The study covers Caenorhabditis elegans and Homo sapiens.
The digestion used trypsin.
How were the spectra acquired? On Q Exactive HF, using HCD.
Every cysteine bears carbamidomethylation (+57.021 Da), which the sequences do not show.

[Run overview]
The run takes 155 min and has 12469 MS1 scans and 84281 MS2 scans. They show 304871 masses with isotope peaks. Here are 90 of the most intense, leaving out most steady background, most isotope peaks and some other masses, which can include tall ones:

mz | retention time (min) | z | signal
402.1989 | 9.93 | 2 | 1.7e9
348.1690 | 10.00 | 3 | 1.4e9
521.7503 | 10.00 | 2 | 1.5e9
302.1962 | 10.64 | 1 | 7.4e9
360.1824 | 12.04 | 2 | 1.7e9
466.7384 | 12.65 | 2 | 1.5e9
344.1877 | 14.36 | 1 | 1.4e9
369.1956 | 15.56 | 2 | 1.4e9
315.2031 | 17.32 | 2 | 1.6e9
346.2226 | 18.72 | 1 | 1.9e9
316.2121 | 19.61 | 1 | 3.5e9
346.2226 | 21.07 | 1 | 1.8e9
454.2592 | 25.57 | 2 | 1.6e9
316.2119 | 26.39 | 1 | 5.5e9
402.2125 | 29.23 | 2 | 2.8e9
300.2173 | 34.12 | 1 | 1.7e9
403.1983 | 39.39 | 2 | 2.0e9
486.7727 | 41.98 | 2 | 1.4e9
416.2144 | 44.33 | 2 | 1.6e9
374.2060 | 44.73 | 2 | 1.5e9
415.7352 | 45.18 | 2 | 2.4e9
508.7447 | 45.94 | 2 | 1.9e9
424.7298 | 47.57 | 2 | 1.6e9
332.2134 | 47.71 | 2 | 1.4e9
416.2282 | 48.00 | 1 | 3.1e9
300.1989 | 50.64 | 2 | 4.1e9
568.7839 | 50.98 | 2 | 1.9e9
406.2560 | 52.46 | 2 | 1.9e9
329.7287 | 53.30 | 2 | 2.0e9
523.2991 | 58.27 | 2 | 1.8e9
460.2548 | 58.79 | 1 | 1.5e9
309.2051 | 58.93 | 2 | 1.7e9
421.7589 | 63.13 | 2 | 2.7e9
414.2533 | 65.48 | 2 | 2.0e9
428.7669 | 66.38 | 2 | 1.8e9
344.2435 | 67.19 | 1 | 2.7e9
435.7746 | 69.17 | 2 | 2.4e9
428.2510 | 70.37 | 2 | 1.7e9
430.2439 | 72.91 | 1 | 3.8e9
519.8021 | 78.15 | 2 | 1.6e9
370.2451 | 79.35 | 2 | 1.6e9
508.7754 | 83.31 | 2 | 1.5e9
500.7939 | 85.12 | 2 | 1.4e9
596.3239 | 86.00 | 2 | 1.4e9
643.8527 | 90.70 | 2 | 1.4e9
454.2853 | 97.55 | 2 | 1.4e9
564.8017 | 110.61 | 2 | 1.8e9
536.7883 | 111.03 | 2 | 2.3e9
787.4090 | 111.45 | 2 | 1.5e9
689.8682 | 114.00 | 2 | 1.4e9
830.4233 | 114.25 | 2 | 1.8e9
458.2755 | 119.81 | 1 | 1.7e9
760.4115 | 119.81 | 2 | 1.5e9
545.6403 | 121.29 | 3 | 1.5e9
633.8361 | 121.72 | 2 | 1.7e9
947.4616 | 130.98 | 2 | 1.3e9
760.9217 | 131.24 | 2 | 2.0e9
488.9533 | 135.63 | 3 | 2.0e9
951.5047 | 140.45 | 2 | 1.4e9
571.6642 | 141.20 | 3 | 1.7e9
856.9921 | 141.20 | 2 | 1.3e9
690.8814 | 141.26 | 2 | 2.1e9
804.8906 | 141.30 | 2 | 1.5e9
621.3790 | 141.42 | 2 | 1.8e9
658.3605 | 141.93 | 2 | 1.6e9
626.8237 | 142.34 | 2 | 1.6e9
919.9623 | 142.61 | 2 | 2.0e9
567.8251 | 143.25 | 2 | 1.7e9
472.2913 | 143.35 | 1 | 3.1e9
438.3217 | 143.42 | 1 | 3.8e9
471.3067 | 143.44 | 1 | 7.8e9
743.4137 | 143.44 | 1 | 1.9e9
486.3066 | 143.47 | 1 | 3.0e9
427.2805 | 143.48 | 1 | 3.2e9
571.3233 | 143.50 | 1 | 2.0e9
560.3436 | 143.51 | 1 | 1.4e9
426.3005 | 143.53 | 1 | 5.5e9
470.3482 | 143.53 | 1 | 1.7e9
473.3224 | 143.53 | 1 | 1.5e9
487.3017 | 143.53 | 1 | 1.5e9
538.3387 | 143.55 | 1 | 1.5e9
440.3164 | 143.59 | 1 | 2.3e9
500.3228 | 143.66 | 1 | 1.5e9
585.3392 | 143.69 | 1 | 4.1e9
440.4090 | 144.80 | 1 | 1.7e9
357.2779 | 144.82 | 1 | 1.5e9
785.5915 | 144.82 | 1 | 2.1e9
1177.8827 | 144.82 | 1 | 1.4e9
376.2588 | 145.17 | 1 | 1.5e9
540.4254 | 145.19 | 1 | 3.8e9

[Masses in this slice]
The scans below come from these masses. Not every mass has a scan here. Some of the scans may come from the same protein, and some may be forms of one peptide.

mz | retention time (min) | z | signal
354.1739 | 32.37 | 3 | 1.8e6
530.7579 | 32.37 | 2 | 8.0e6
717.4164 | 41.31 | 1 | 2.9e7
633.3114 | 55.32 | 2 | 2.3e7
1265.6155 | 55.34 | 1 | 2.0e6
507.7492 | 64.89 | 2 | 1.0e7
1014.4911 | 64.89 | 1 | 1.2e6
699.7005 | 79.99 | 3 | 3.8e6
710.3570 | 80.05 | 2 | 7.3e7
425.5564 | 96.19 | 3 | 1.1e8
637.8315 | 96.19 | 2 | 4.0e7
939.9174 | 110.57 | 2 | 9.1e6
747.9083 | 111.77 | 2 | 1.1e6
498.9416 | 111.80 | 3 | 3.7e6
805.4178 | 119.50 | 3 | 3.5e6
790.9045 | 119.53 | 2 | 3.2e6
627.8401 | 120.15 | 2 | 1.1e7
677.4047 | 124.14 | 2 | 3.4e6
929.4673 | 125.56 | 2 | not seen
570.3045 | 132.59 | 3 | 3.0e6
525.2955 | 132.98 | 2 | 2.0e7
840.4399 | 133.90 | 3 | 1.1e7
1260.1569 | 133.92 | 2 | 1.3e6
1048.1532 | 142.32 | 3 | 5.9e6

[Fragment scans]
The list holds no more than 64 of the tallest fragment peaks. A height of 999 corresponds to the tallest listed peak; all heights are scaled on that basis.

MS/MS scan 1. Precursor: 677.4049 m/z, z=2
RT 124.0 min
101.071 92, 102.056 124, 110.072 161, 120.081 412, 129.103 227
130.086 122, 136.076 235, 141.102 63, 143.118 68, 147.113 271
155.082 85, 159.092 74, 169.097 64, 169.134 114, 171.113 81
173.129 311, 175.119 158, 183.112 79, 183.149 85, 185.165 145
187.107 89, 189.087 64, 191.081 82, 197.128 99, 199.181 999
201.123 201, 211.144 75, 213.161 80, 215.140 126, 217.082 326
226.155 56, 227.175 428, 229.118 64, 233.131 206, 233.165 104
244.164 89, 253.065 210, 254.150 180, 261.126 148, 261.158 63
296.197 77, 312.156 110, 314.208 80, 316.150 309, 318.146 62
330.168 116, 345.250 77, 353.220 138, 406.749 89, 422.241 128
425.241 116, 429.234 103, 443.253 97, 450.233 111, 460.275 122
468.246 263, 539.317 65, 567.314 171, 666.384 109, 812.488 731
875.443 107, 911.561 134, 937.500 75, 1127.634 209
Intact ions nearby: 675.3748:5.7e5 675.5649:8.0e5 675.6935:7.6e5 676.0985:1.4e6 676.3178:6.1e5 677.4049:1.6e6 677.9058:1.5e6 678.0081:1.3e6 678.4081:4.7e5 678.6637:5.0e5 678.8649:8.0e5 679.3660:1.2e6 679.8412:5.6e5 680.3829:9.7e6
What each peak is: y1 = 147.113; y3 = 345.250; y4 = 460.275; y8 = 812.488; y8(2+) = 406.749; y9 = 911.561; y11 = 1127.634; b2 = 227.175; b3 = 314.208; b4 = 443.253; y1-H2O = 129.103; y1-NH3 = 130.086; b3-H2O = 296.197; b4-H2O = 425.241; a2 = 199.181; int(VPG) = 254.150; int(ISE-H2O) = 312.156; int(SEV) = 316.150; int(ISE) = 330.168; int(VPGV) = 353.220; int(ISEV) = 429.234; int(PGVVD) = 468.246; int(PGVVDV) = 567.314; Imm-E = 102.056
Candidates, best first:
  IISEVPGVVDVVK: 0.99
Source protein: Hemicentin (him-4, G5EG33)

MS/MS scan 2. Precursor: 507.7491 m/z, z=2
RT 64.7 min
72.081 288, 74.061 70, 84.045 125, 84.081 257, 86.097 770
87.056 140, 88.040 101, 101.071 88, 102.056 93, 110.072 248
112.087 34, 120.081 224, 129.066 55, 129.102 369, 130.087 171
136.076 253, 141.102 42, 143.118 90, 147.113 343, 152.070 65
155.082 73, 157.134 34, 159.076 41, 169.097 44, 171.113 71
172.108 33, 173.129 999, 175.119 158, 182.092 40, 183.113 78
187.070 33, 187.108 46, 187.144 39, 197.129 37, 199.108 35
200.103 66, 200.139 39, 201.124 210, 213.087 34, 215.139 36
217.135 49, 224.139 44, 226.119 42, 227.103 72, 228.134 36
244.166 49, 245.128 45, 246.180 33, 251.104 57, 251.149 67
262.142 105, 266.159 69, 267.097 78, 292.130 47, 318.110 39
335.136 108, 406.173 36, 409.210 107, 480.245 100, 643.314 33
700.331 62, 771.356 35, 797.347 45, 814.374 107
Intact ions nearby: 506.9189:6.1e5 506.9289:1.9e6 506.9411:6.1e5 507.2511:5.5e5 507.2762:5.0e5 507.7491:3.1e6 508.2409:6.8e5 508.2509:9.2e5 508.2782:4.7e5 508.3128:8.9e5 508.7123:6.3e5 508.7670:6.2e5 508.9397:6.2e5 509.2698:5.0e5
What each peak is: y1 = 147.113; y2 = 262.142; y3 = 409.210; y4 = 480.245; y5 = 643.314; y6 = 700.331; y7 = 814.374; b2 = 201.124; y1-H2O = 129.102; y1-NH3 = 130.087; y7-NH3 = 797.347; b2-H2O = 183.113; a2 = 173.129; int(LN-CO) = 200.139; int(LN) = 228.134; int(GYA) = 292.130; int(NGY) = 335.136; int(NGYA) = 406.173; Imm-K-NH3 = 84.081; Imm-L/I = 86.097; Imm-N = 87.056; Imm-D = 88.040; Imm-F = 120.081; Imm-Y = 136.076
Candidates, best first:
  SLNGYAFDK: 0.99
Source protein: Eukaryotic translation initiation factor 3 subunit B (eif-3.B, Q9XWI6)

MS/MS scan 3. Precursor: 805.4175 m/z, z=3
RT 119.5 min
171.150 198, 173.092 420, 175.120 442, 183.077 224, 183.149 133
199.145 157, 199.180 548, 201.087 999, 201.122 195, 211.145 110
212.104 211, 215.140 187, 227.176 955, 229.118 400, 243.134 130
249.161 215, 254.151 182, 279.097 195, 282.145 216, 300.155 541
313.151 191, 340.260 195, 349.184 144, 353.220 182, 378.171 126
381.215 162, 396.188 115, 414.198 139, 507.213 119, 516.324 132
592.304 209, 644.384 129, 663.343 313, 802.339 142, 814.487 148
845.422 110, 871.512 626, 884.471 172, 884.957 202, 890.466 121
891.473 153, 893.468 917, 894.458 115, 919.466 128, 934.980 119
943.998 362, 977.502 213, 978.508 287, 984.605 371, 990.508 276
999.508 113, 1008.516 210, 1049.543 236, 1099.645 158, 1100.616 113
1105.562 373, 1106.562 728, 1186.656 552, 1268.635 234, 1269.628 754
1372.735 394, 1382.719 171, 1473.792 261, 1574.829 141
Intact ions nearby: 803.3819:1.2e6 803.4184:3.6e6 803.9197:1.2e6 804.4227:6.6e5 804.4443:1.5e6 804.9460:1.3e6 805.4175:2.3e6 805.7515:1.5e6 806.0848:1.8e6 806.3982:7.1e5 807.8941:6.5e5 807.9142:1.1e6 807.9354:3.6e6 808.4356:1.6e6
What each peak is: y1 = 175.120; y4 = 516.324; y5 = 644.384; y7 = 814.487; y8 = 871.512; y9 = 984.605; y11 = 1186.656; y12 = 1372.735; y13 = 1473.792; y14 = 1574.829; y16(2+) = 893.468; y17(2+) = 943.998; y18(2+) = 1008.516; b2 = 201.087; b3 = 300.155; y16-H2O(2+) = 884.471; y16-NH3(2+) = 884.957; y17-H2O(2+) = 934.980; y18-H2O(2+) = 999.508; y19-NH3(2+) = 1049.543; b2-H2O = 183.077; b3-H2O = 282.145; b4-H2O = 381.215; a2 = 173.092; int(VV-CO) = 171.150; int(VV) = 199.145; int(VE-CO) = 201.122; int(PN) = 212.104; int(VE) = 229.118; int(TPN) = 313.151; int(TPNT) = 414.198
Candidates, best first:
  EAVVETPNTTWSDIGGLQNVKR: 0.99
Source protein: Transitional endoplasmic reticulum ATPase homolog 2 (cdc-48.2, P54812) (or a close relative)

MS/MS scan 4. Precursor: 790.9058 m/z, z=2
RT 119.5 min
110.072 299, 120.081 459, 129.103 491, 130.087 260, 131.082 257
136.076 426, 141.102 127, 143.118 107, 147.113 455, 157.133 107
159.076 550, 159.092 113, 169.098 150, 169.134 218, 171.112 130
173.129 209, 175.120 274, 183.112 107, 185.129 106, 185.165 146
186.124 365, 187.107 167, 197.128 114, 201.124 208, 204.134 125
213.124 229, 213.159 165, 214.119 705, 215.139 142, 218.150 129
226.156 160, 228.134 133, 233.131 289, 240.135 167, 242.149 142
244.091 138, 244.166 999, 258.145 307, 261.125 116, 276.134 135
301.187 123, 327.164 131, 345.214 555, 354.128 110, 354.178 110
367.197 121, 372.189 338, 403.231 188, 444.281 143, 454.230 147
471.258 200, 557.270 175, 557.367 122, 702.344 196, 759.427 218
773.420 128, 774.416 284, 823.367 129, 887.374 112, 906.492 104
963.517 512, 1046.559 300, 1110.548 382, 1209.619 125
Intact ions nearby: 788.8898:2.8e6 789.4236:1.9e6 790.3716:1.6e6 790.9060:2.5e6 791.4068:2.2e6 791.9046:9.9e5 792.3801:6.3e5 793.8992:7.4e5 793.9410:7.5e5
What each peak is: nothing assigned
Candidates, best first: no reliable match

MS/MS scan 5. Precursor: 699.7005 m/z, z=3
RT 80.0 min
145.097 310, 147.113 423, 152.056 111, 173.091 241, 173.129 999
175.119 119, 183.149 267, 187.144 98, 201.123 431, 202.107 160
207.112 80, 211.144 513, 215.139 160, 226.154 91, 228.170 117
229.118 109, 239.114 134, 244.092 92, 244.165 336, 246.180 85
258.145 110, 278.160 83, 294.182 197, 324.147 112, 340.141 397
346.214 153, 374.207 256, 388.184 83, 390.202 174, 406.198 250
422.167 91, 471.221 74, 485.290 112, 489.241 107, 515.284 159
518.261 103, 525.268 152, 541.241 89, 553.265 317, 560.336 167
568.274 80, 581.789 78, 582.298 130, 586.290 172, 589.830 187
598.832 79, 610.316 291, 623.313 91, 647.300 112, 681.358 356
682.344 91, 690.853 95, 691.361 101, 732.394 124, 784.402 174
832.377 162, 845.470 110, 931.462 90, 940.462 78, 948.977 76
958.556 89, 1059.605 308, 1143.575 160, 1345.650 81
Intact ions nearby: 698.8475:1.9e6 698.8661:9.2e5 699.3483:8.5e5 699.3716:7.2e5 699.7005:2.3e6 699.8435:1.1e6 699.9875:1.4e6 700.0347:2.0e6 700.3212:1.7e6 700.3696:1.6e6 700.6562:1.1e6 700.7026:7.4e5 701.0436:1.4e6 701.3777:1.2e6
What each peak is: y1 = 147.113; y4 = 518.261; y5 = 647.300; y7 = 832.377; y10 = 1143.575; y12 = 1345.650; y17(2+) = 948.977; b2 = 201.123; y2-H2O = 258.145; y17-NH3(2+) = 940.462; a2 = 173.129
Candidates, best first:
  TVTLTVHTTPTINAENQEK: 0.90
Source protein: Hemicentin (him-4, G5EG33)

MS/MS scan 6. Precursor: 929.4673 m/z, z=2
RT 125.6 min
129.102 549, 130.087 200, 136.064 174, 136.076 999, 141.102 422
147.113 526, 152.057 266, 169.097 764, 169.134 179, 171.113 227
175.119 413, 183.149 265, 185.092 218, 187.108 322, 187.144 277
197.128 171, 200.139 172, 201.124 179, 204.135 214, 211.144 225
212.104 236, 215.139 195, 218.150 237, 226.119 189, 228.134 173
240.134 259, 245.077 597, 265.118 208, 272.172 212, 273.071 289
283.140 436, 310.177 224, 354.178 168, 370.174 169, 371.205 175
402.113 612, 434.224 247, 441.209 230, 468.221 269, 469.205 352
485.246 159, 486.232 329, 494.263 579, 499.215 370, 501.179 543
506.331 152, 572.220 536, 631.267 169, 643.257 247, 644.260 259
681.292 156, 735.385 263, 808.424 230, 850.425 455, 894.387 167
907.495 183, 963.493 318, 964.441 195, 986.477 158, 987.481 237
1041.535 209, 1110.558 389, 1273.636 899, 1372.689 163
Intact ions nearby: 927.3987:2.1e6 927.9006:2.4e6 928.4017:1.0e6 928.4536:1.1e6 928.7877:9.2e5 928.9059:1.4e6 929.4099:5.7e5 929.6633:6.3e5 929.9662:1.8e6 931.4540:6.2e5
What each peak is: y1 = 147.113; y2 = 218.150; y4 = 434.224; y7 = 735.385; y8 = 850.425; y9 = 963.493; y10 = 1110.558; y11 = 1273.636; y12 = 1372.689; b2 = 187.108; b6 = 486.232; y1-H2O = 129.102; y1-NH3 = 130.087; y2-H2O = 200.139; y2-NH3 = 201.124; b2-H2O = 169.097; b3-H2O = 240.134; b5-H2O = 354.178; b6-H2O = 468.221; b6-NH3 = 469.205; Imm-Y = 136.076
Candidates, best first:
  VSAGGNVYFIDTSLSEAK: 0.99
Source protein: Eukaryotic translation initiation factor 3 subunit B (eif-3.B, Q9XWI6)

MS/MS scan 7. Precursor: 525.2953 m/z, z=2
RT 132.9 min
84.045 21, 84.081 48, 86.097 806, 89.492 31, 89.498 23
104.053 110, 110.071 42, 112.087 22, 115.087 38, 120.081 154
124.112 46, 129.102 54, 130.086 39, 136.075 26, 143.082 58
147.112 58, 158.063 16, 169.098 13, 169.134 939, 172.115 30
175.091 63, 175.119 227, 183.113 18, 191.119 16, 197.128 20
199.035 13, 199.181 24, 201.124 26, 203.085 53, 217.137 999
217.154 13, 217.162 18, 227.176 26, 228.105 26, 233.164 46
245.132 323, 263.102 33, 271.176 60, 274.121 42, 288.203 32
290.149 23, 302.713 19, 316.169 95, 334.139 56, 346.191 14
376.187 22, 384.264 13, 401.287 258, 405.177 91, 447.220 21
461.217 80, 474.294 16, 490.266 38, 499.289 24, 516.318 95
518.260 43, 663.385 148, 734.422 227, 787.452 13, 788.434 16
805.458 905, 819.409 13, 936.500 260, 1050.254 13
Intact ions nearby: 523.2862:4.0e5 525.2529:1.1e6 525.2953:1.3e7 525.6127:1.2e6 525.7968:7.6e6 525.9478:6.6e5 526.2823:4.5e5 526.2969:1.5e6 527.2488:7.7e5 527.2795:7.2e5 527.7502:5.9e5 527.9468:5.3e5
What each peak is: y1 = 175.119; y2 = 288.203; y3 = 401.287; y4 = 516.318; y5 = 663.385; y6 = 734.422; y7 = 805.458; y8 = 936.500; b2 = 245.132; b3 = 316.169; y2-NH3 = 271.176; y3-NH3 = 384.264; y4-NH3 = 499.289; y7-H2O = 787.452; y7-NH3 = 788.434; a2 = 217.137; int(AA-CO) = 115.087; int(AA) = 143.082; int(MA-CO) = 175.091; int(II-CO) = 199.181; int(MA) = 203.085; int(II) = 227.176; int(FD) = 263.102; int(MAA) = 274.121; int(AAF) = 290.149; int(AFD) = 334.139; int(FDI) = 376.187; int(AAFD) = 405.177; Imm-L/I = 86.097; Imm-M = 104.053; Imm-R-NH3 = 112.087; Imm-F = 120.081
Candidates, best first:
  IMAAFDIIR: 0.99
Source protein: Eukaryotic translation initiation factor 3 subunit B (eif-3.B, Q9XWI6)

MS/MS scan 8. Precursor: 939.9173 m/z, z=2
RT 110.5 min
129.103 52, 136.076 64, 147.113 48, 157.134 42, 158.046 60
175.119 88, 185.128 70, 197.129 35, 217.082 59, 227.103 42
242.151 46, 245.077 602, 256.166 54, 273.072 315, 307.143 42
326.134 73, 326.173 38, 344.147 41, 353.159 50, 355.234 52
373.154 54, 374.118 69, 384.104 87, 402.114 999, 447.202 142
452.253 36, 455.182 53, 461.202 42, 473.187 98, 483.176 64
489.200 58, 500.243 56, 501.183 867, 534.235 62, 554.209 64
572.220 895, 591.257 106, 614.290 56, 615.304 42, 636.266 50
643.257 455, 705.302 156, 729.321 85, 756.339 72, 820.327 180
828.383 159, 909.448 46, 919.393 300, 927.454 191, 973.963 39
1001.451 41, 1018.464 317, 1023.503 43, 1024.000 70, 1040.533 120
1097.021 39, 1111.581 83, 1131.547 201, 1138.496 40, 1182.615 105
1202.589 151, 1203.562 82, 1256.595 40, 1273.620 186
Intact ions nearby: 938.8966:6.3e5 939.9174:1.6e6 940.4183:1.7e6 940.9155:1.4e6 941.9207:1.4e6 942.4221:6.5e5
What each peak is: nothing assigned
Candidates, best first: unassigned

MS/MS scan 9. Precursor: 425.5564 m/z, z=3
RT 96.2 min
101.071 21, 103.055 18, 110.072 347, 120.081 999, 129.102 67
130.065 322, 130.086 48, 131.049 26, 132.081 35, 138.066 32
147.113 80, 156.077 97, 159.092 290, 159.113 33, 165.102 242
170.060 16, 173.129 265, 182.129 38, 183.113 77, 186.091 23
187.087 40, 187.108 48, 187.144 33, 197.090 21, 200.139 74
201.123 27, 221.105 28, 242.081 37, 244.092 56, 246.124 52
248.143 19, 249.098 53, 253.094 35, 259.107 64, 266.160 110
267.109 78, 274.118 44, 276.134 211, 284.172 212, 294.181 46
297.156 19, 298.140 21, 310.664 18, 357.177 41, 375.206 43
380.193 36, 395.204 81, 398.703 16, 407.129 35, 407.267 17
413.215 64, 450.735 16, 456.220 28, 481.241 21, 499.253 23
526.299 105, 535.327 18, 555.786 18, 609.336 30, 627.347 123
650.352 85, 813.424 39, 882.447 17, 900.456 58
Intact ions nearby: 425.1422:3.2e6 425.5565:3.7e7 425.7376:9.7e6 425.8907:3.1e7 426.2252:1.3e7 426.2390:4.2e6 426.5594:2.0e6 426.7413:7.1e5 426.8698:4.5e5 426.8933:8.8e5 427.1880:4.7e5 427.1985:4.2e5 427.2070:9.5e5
What each peak is: y1 = 147.113; y2 = 284.172; y3 = 413.215; y4 = 526.299; y5 = 627.347; y6 = 813.424; y7 = 900.456; y7(2+) = 450.735; b2 = 276.134; b3 = 375.206; y1-H2O = 129.102; y1-NH3 = 130.086; y2-H2O = 266.160; y3-H2O = 395.204; y5-H2O = 609.336; y6-NH3(2+) = 398.703; y7-H2O = 882.447; y9-NH3(2+) = 555.786; b2-NH3 = 259.107; int(VS-CO) = 159.113; int(VS) = 187.108; int(SW-CO) = 246.124; int(EH-H2O) = 249.098; int(EH) = 267.109; int(SW) = 274.118; int(LEH) = 380.193; int(TLEH) = 481.241; Imm-Q = 101.071; Imm-H = 110.072; Imm-F = 120.081; Imm-W = 159.092
Candidates, best first:
  FQVSWTLEHK: 0.99
Source protein: Translocon-associated protein subunit delta (trap-4, Q9U238)

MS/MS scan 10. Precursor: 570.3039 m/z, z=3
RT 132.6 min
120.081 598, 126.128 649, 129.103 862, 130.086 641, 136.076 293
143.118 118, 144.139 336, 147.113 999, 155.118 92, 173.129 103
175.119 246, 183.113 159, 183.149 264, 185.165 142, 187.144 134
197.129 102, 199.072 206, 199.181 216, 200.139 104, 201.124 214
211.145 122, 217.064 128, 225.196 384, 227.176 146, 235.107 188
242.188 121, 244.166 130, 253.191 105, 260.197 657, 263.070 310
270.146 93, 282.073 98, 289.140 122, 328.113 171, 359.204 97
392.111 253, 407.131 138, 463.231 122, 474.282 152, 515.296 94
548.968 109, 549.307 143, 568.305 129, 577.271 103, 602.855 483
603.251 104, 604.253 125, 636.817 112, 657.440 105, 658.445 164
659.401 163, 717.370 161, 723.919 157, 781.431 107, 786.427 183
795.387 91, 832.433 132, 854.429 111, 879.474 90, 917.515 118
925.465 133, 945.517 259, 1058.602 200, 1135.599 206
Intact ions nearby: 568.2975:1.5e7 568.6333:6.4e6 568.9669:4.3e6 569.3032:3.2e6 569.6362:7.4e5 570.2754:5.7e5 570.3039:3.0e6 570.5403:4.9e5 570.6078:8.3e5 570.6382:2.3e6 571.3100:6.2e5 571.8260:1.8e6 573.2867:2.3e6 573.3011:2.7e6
What each peak is: y1 = 147.113; y2 = 260.197; y3(2+) = 187.144; y11(2+) = 602.855; y12(2+) = 659.401; y13(2+) = 723.919; y14(2+) = 781.431; b2 = 263.070; b3 = 392.111; y1-H2O = 129.103; y1-NH3 = 130.086; y2-H2O = 242.188; b2-CH4SO = 199.072; b3-CH4SO = 328.113; precursor-CH4SO(3+) = 548.968; int(GLFR) = 474.282; Imm-F = 120.081; precursor-CH4SO(3+) 13C = 549.307
Candidates, best first:
  M[+15.9949]DELGLFRGDSVILK: 0.99
Source protein: Transitional endoplasmic reticulum ATPase homolog 2 (cdc-48.2, P54812)

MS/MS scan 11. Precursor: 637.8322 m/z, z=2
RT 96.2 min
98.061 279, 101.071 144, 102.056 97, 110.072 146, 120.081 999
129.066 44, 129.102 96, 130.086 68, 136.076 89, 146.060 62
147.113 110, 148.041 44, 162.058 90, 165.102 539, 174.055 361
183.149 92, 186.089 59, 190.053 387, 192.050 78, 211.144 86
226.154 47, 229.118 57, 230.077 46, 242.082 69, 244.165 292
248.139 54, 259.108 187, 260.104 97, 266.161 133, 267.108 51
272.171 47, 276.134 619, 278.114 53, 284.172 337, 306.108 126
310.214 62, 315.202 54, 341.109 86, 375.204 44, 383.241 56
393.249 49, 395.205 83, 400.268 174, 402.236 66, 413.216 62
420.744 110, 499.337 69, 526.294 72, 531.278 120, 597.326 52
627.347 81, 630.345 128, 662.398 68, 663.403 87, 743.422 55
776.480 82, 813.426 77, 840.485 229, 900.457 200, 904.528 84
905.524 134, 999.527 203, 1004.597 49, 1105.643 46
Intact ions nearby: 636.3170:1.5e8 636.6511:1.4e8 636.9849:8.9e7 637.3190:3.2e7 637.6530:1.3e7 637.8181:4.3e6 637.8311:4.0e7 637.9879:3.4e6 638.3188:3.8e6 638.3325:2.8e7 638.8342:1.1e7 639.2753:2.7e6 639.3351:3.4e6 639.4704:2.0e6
Same neutral mass as scan 9, in a different charge state and at about the same time. Recurring here: scan 9's b3, y1, y2, y3, y4, y5, y6 and y7.
What each peak is: y1 = 147.113; y2 = 284.172; y3 = 413.216; y4 = 526.294; y5 = 627.347; y6 = 813.426; y7 = 900.457; y8 = 999.527; b2 = 276.134; b3 = 375.204; y1-H2O = 129.102; y1-NH3 = 130.086; y2-H2O = 266.161; y3-H2O = 395.205; b2-NH3 = 259.108; a2 = 248.139; Imm-Q = 101.071; Imm-E = 102.056; Imm-H = 110.072; Imm-F = 120.081
Candidates, best first:
  FQVSWTLEHK: 0.99
Source protein: Translocon-associated protein subunit delta (trap-4, Q9U238)

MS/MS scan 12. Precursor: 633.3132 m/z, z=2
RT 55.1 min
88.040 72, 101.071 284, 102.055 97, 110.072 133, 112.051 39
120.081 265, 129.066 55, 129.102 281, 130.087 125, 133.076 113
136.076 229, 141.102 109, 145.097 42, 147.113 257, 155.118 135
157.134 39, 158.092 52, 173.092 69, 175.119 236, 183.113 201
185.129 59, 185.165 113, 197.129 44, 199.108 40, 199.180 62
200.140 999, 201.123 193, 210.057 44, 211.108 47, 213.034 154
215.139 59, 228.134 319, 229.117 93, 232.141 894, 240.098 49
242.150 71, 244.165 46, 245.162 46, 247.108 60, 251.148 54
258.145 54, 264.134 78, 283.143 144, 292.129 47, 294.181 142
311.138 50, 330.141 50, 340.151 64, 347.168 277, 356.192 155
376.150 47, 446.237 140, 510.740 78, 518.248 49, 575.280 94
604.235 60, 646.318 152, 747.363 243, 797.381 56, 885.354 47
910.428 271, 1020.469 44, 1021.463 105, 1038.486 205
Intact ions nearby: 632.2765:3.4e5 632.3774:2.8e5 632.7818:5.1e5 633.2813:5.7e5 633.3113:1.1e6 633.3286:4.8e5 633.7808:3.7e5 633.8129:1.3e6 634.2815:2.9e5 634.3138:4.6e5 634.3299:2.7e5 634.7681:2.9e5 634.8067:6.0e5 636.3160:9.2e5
What each peak is: y1 = 175.119; y2 = 232.141; y3 = 347.168; y4 = 446.237; y5 = 575.280; y6 = 646.318; y7 = 747.363; y8 = 910.428; y9 = 1038.486; b2 = 228.134; b3 = 356.192; y1-NH3 = 158.092; y3-NH3 = 330.141; y9-H2O = 1020.469; y9-NH3 = 1021.463; y9-H2O(2+) = 510.740; b2-NH3 = 211.108; a2 = 200.140; int(TA-CO) = 145.097; int(TA) = 173.092; int(EV-CO) = 201.123; int(EV) = 229.117; int(IQ) = 242.150; int(QY-CO) = 264.134; int(QY) = 292.129; Imm-Q = 101.071; Imm-E = 102.055; Imm-Y = 136.076
Candidates, best first:
  NIQYTAEVN[+0.9840]GR: 0.99
Source protein: Translocon-associated protein subunit delta (trap-4, Q9U238)

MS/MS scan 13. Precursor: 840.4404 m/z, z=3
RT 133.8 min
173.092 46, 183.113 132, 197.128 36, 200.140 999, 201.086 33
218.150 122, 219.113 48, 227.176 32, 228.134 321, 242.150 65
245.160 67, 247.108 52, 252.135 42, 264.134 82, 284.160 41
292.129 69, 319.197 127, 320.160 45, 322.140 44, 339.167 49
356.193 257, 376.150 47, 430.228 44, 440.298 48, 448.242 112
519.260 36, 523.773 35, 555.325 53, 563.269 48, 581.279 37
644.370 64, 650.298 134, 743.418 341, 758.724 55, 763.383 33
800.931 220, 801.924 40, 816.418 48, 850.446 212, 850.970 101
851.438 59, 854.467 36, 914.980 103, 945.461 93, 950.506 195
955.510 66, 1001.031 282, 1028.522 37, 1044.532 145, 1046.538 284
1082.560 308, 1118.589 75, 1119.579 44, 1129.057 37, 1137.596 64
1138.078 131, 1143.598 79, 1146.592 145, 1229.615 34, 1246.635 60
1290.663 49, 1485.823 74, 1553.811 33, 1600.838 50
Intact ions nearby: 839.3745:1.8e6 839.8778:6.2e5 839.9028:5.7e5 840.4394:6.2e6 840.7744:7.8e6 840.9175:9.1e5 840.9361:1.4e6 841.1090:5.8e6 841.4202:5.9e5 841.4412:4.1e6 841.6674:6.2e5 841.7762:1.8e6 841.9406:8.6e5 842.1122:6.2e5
Relative to scan 12, this peptide measures about 1253.69 Da heavier. Shared peaks include scan 12's b2 and b3. Moved by the same mass: that scan's y2 to 1485.823 (y14 here).
What each peak is: y2 = 218.150; y3 = 319.197; y4 = 448.242; y5 = 563.269; y6 = 650.298; y7 = 763.383; y10 = 1046.538; y10(2+) = 523.773; y14 = 1485.823; y14(2+) = 743.418; y15(2+) = 800.931; y17(2+) = 914.980; y18(2+) = 950.506; y19(2+) = 1001.031; y20(2+) = 1082.560; y21(2+) = 1146.592; b2 = 228.134; b3 = 356.193; b4 = 519.260; y4-H2O = 430.228; y10-H2O = 1028.522; y21-NH3(2+) = 1138.078; b3-NH3 = 339.167; b14-NH3 = 1553.811; a2 = 200.140; int(TA) = 173.092; int(PV) = 197.128; int(AE) = 201.086; int(LI) = 227.176; int(IQ) = 242.150; int(QY-CO) = 264.134; int(PVS) = 284.160; int(QY) = 292.129; int(GRLI) = 440.298
Candidates, best first:
  NIQYTAEVN[+0.9840]GRLIPVSISDETAK: 0.99
Source protein: Translocon-associated protein subunit delta (trap-4, Q9U238)

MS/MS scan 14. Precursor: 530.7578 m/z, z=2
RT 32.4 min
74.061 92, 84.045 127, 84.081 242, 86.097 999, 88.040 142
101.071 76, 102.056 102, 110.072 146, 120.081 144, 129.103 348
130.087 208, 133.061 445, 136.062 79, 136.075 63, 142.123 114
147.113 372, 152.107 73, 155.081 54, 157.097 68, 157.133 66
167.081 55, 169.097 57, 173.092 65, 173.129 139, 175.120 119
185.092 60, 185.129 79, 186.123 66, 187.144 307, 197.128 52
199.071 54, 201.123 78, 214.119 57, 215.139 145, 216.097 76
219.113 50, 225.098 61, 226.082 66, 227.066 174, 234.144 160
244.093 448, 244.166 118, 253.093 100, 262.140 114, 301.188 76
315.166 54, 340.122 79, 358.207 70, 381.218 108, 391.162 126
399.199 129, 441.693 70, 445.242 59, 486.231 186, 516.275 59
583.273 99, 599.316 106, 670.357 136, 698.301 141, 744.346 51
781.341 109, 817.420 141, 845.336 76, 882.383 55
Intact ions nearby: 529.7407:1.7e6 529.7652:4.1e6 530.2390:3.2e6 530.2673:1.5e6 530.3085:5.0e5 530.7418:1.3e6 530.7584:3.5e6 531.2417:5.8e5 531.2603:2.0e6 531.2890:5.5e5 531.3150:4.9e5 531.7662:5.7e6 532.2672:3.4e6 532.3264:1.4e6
What each peak is: y1 = 147.113; y2 = 262.140; y3 = 399.199; y4 = 486.231; y5 = 599.316; y6 = 670.357; y7 = 817.420; b2 = 244.093; b3 = 391.162; y1-H2O = 129.103; y1-NH3 = 130.087; b2-H2O = 226.082; b2-NH3 = 227.066; a1 = 88.040; a2 = 216.097; int(AI-CO) = 157.133; int(IS-CO) = 173.129; int(AI) = 185.129; int(IS) = 201.123; int(FA) = 219.113; int(SH) = 225.098; int(HD) = 253.093; int(SHD) = 340.122; Imm-Q-NH3 = 84.045; Imm-K-NH3 = 84.081; Imm-L/I = 86.097; Imm-Q = 101.071; Imm-H = 110.072; Imm-F = 120.081
Candidates, best first:
  DQFAISHDK: 0.99
Source protein: Eukaryotic translation initiation factor 3 subunit B (eif-3.B, Q9XWI6)

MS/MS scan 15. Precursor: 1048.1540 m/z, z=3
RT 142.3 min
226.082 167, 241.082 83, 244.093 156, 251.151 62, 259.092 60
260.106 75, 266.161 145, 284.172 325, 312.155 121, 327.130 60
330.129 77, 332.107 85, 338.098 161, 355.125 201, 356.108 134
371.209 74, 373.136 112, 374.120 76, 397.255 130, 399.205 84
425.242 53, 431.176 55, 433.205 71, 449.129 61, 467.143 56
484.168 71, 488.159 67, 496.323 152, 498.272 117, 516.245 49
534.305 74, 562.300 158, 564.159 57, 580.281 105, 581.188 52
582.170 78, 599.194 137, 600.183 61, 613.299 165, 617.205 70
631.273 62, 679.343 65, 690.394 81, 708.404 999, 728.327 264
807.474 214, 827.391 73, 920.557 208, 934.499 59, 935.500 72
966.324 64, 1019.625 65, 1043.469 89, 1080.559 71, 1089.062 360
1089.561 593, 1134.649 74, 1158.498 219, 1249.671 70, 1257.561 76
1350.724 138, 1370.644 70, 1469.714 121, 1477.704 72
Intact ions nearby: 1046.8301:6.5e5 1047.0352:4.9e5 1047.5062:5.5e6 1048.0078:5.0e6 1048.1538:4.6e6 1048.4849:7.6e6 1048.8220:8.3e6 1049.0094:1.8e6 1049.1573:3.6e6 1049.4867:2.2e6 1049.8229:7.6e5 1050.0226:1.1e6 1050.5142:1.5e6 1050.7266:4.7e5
What each peak is: y2 = 284.172; y3 = 397.255; y4 = 496.323; y6 = 708.404; y7 = 807.474; y8 = 920.557; y9 = 1019.625; y10 = 1134.649; y11 = 1249.671; y12 = 1350.724; y20(2+) = 1089.062; b2 = 244.093; b3 = 373.136; b5 = 617.205; b8 = 966.324; y2-H2O = 266.161; y6-H2O = 690.394; b2-H2O = 226.082; b3-H2O = 355.125; b3-NH3 = 356.108; b4-H2O = 484.168; b5-H2O = 599.194; b5-NH3 = 600.183; int(EE-H2O) = 241.082; int(LH) = 251.151; int(EE) = 259.092; int(VPD) = 312.155; int(VDD) = 330.129; int(TDD) = 332.107; int(EED) = 374.120; int(PPGF) = 399.205; int(LVPD) = 425.242; int(DDVT) = 431.176; int(NEED) = 488.159; int(PPGFV) = 498.272; int(PGFVD) = 516.245; int(PDVLH) = 562.300; int(PPGFVD) = 613.299; int(PGFVDD) = 631.273; y20(2+) 13C = 1089.561
Candidates, best first:
  ENEEDFSDPPGFVDDVTDDVLVPDVLHK: 0.99
Source protein: Eukaryotic translation initiation factor 3 subunit B (eif-3.B, Q9XWI6)
Likely interfering peptide: GMAMNLDVDNVGVVVFGNDK, charge 2, m/z 1047.51; its peaks: b3 = 260.106; y4 = 433.205; y6 = 679.343; y9 = 934.499

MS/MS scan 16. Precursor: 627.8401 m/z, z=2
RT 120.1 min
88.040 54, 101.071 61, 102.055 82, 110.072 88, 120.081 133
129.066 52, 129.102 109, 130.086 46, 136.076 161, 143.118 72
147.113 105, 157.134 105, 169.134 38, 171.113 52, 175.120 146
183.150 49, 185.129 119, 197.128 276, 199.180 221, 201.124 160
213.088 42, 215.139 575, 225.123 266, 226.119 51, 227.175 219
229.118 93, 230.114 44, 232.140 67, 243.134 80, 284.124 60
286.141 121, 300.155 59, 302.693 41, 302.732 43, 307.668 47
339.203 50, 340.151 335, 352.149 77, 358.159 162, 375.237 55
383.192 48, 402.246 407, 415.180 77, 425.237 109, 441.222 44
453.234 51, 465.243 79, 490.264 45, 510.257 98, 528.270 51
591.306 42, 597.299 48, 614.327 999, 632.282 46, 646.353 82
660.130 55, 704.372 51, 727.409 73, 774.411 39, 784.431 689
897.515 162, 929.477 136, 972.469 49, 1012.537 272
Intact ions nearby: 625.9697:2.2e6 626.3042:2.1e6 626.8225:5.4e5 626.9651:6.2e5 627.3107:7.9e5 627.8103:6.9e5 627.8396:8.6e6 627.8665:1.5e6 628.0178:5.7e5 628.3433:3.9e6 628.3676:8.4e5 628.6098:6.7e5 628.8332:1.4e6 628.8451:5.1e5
What each peak is: y1 = 175.120; y2 = 232.140; y4 = 402.246; y6 = 614.327; y6(2+) = 307.668; y7 = 727.409; y8 = 784.431; y9 = 897.515; y10 = 1012.537; b2 = 243.134; b3 = 358.159; b5 = 528.270; y6-NH3 = 597.299; b2-H2O = 225.123; b3-H2O = 340.151; b4-H2O = 453.234; b5-H2O = 510.257; a1 = 102.055; a2 = 215.139; int(IG-CO) = 143.118; int(IG) = 171.113; int(ID-CO) = 201.124; int(PD) = 213.088; int(ID) = 229.118; int(PDA) = 284.124; int(DIG) = 286.141; int(GIPD) = 383.192; Imm-D = 88.040
Candidates, best first:
  EIDIGIPDAVGR: 0.99
Source protein: Transitional endoplasmic reticulum ATPase homolog 2 (cdc-48.2, P54812) (or a close relative)

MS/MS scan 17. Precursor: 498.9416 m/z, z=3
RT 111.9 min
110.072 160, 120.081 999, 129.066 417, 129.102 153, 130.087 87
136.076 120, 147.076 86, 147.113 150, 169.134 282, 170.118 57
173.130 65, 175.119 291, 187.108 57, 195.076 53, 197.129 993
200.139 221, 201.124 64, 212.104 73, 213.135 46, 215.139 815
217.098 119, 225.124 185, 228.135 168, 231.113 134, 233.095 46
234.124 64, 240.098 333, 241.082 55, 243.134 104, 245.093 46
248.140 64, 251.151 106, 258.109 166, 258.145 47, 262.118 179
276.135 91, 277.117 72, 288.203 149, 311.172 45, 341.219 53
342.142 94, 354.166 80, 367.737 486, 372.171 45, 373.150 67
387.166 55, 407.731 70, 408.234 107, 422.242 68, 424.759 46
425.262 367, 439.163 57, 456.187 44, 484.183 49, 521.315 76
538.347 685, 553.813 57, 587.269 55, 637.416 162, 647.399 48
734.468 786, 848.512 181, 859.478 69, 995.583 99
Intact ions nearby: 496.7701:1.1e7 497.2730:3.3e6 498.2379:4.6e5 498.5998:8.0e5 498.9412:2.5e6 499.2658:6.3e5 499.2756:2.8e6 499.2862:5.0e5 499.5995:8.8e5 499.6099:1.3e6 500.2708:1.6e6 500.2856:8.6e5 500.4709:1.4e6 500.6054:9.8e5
What each peak is: y1 = 175.119; y2 = 288.203; y3 = 425.262; y3(2+) = 213.135; y4 = 538.347; y5 = 637.416; y6 = 734.468; y6(2+) = 367.737; y7 = 848.512; y7(2+) = 424.759; y8 = 995.583; b2 = 243.134; y3-NH3 = 408.234; y4-NH3 = 521.315; y9-NH3(2+) = 553.813; b2-H2O = 225.124; b3-H2O = 354.166; a2 = 215.139; int(PV-CO) = 169.134; int(PV) = 197.129; int(NP) = 212.104; int(FN-CO) = 234.124; int(EQ-H2O) = 240.098; int(QF-CO) = 248.140; int(LH) = 251.151; int(EQ) = 258.109; int(FN) = 262.118; int(QF) = 276.135; int(NPV) = 311.172; Imm-H = 110.072; Imm-F = 120.081
Candidates, best first:
  EIEQFNPVLHIR: 0.99
Source protein: Hemicentin (him-4, G5EG33)

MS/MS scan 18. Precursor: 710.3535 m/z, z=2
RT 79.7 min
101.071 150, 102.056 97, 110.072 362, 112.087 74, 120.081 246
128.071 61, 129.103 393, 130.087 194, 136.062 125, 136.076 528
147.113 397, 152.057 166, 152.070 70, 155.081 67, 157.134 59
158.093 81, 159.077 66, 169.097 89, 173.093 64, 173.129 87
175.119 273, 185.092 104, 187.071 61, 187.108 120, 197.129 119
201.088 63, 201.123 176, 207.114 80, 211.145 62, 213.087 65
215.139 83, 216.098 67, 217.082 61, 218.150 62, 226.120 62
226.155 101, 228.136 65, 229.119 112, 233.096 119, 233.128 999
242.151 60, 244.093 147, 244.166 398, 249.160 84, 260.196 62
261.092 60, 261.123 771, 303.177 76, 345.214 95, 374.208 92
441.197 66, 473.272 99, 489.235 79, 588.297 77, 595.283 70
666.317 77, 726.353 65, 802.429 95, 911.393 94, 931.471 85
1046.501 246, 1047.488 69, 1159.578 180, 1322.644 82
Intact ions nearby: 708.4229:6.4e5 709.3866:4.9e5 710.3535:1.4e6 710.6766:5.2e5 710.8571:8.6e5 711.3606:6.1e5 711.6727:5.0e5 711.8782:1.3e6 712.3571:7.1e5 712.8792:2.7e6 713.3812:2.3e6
What each peak is: y1 = 147.113; y2 = 244.166; y3 = 345.214; y4 = 473.272; y5 = 588.297; y7 = 802.429; y8 = 931.471; y9 = 1046.501; y10 = 1159.578; y11 = 1322.644; b2 = 261.123; b3 = 374.208; b4 = 489.235; y1-H2O = 129.103; y1-NH3 = 130.087; y2-H2O = 226.155; a2 = 233.128; int(TI-H2O) = 197.129; int(ID-CO) = 201.123; int(TI) = 215.139; int(DQ-CO) = 216.098; int(ID) = 229.119; int(DQ) = 244.093; Imm-Q = 101.071; Imm-E = 102.056; Imm-Y = 136.076
Candidates, best first:
  PYIDETIDQTPK: 0.99
Source protein: Hemicentin (him-4, G5EG33)

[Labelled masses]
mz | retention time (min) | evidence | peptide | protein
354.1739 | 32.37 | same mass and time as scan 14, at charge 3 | DQFAISHDK | eif-3.B
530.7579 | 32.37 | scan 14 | DQFAISHDK | eif-3.B
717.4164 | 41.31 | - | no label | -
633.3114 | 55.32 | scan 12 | NIQYTAEVN[+0.9840]GR | trap-4
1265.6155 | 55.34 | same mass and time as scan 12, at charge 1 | NIQYTAEVN[+0.9840]GR | trap-4
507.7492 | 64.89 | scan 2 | SLNGYAFDK | eif-3.B
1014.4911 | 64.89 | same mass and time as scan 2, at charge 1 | SLNGYAFDK | eif-3.B
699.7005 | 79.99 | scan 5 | TVTLTVHTTPTINAENQEK | him-4
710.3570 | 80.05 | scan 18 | PYIDETIDQTPK | him-4
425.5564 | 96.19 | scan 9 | FQVSWTLEHK | trap-4
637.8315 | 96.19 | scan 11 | FQVSWTLEHK | trap-4
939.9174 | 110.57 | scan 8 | no label | -
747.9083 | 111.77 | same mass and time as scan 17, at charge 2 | EIEQFNPVLHIR | him-4
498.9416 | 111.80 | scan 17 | EIEQFNPVLHIR | him-4
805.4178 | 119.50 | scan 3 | EAVVETPNTTWSDIGGLQNVKR | cdc-48.2 (or a close relative)
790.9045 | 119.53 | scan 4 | no label | -
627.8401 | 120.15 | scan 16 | EIDIGIPDAVGR | cdc-48.2 (or a close relative)
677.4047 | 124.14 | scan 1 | IISEVPGVVDVVK | him-4
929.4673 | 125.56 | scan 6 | VSAGGNVYFIDTSLSEAK | eif-3.B
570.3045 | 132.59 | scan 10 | M[+15.9949]DELGLFRGDSVILK | cdc-48.2
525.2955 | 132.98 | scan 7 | IMAAFDIIR | eif-3.B
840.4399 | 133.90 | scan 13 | NIQYTAEVN[+0.9840]GRLIPVSISDETAK | trap-4
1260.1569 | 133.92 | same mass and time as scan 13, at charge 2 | NIQYTAEVN[+0.9840]GRLIPVSISDETAK | trap-4
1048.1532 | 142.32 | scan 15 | ENEEDFSDPPGFVDDVTDDVLVPDVLHK | eif-3.B

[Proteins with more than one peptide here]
- Scans 1, 5, 17 and 18: 4 peptides of Hemicentin (him-4, G5EG33). These scans cover residues 1170-1188, 1272-1284, 3256-3267 and 3390-3401 of its 5198 residues.
- Scans 2, 6, 7, 14 and 15: 5 peptides of Eukaryotic translation initiation factor 3 subunit B (eif-3.B, Q9XWI6). These scans cover residues 9-36, 111-119, 166-174, 533-550 and 660-668 of its 725 residues.
- Scans 3, 10 and 16: 3 peptides of Transitional endoplasmic reticulum ATPase homolog 2 (cdc-48.2, P54812). These scans cover residues 52-66, 371-382 and 471-492 of its 810 residues. 2 of the peptides could also come from a close relative.
- Scans 9, 11, 12 and 13: 3 peptides of Translocon-associated protein subunit delta (trap-4, Q9U238). These scans cover residues 56-88 of its 159 residues.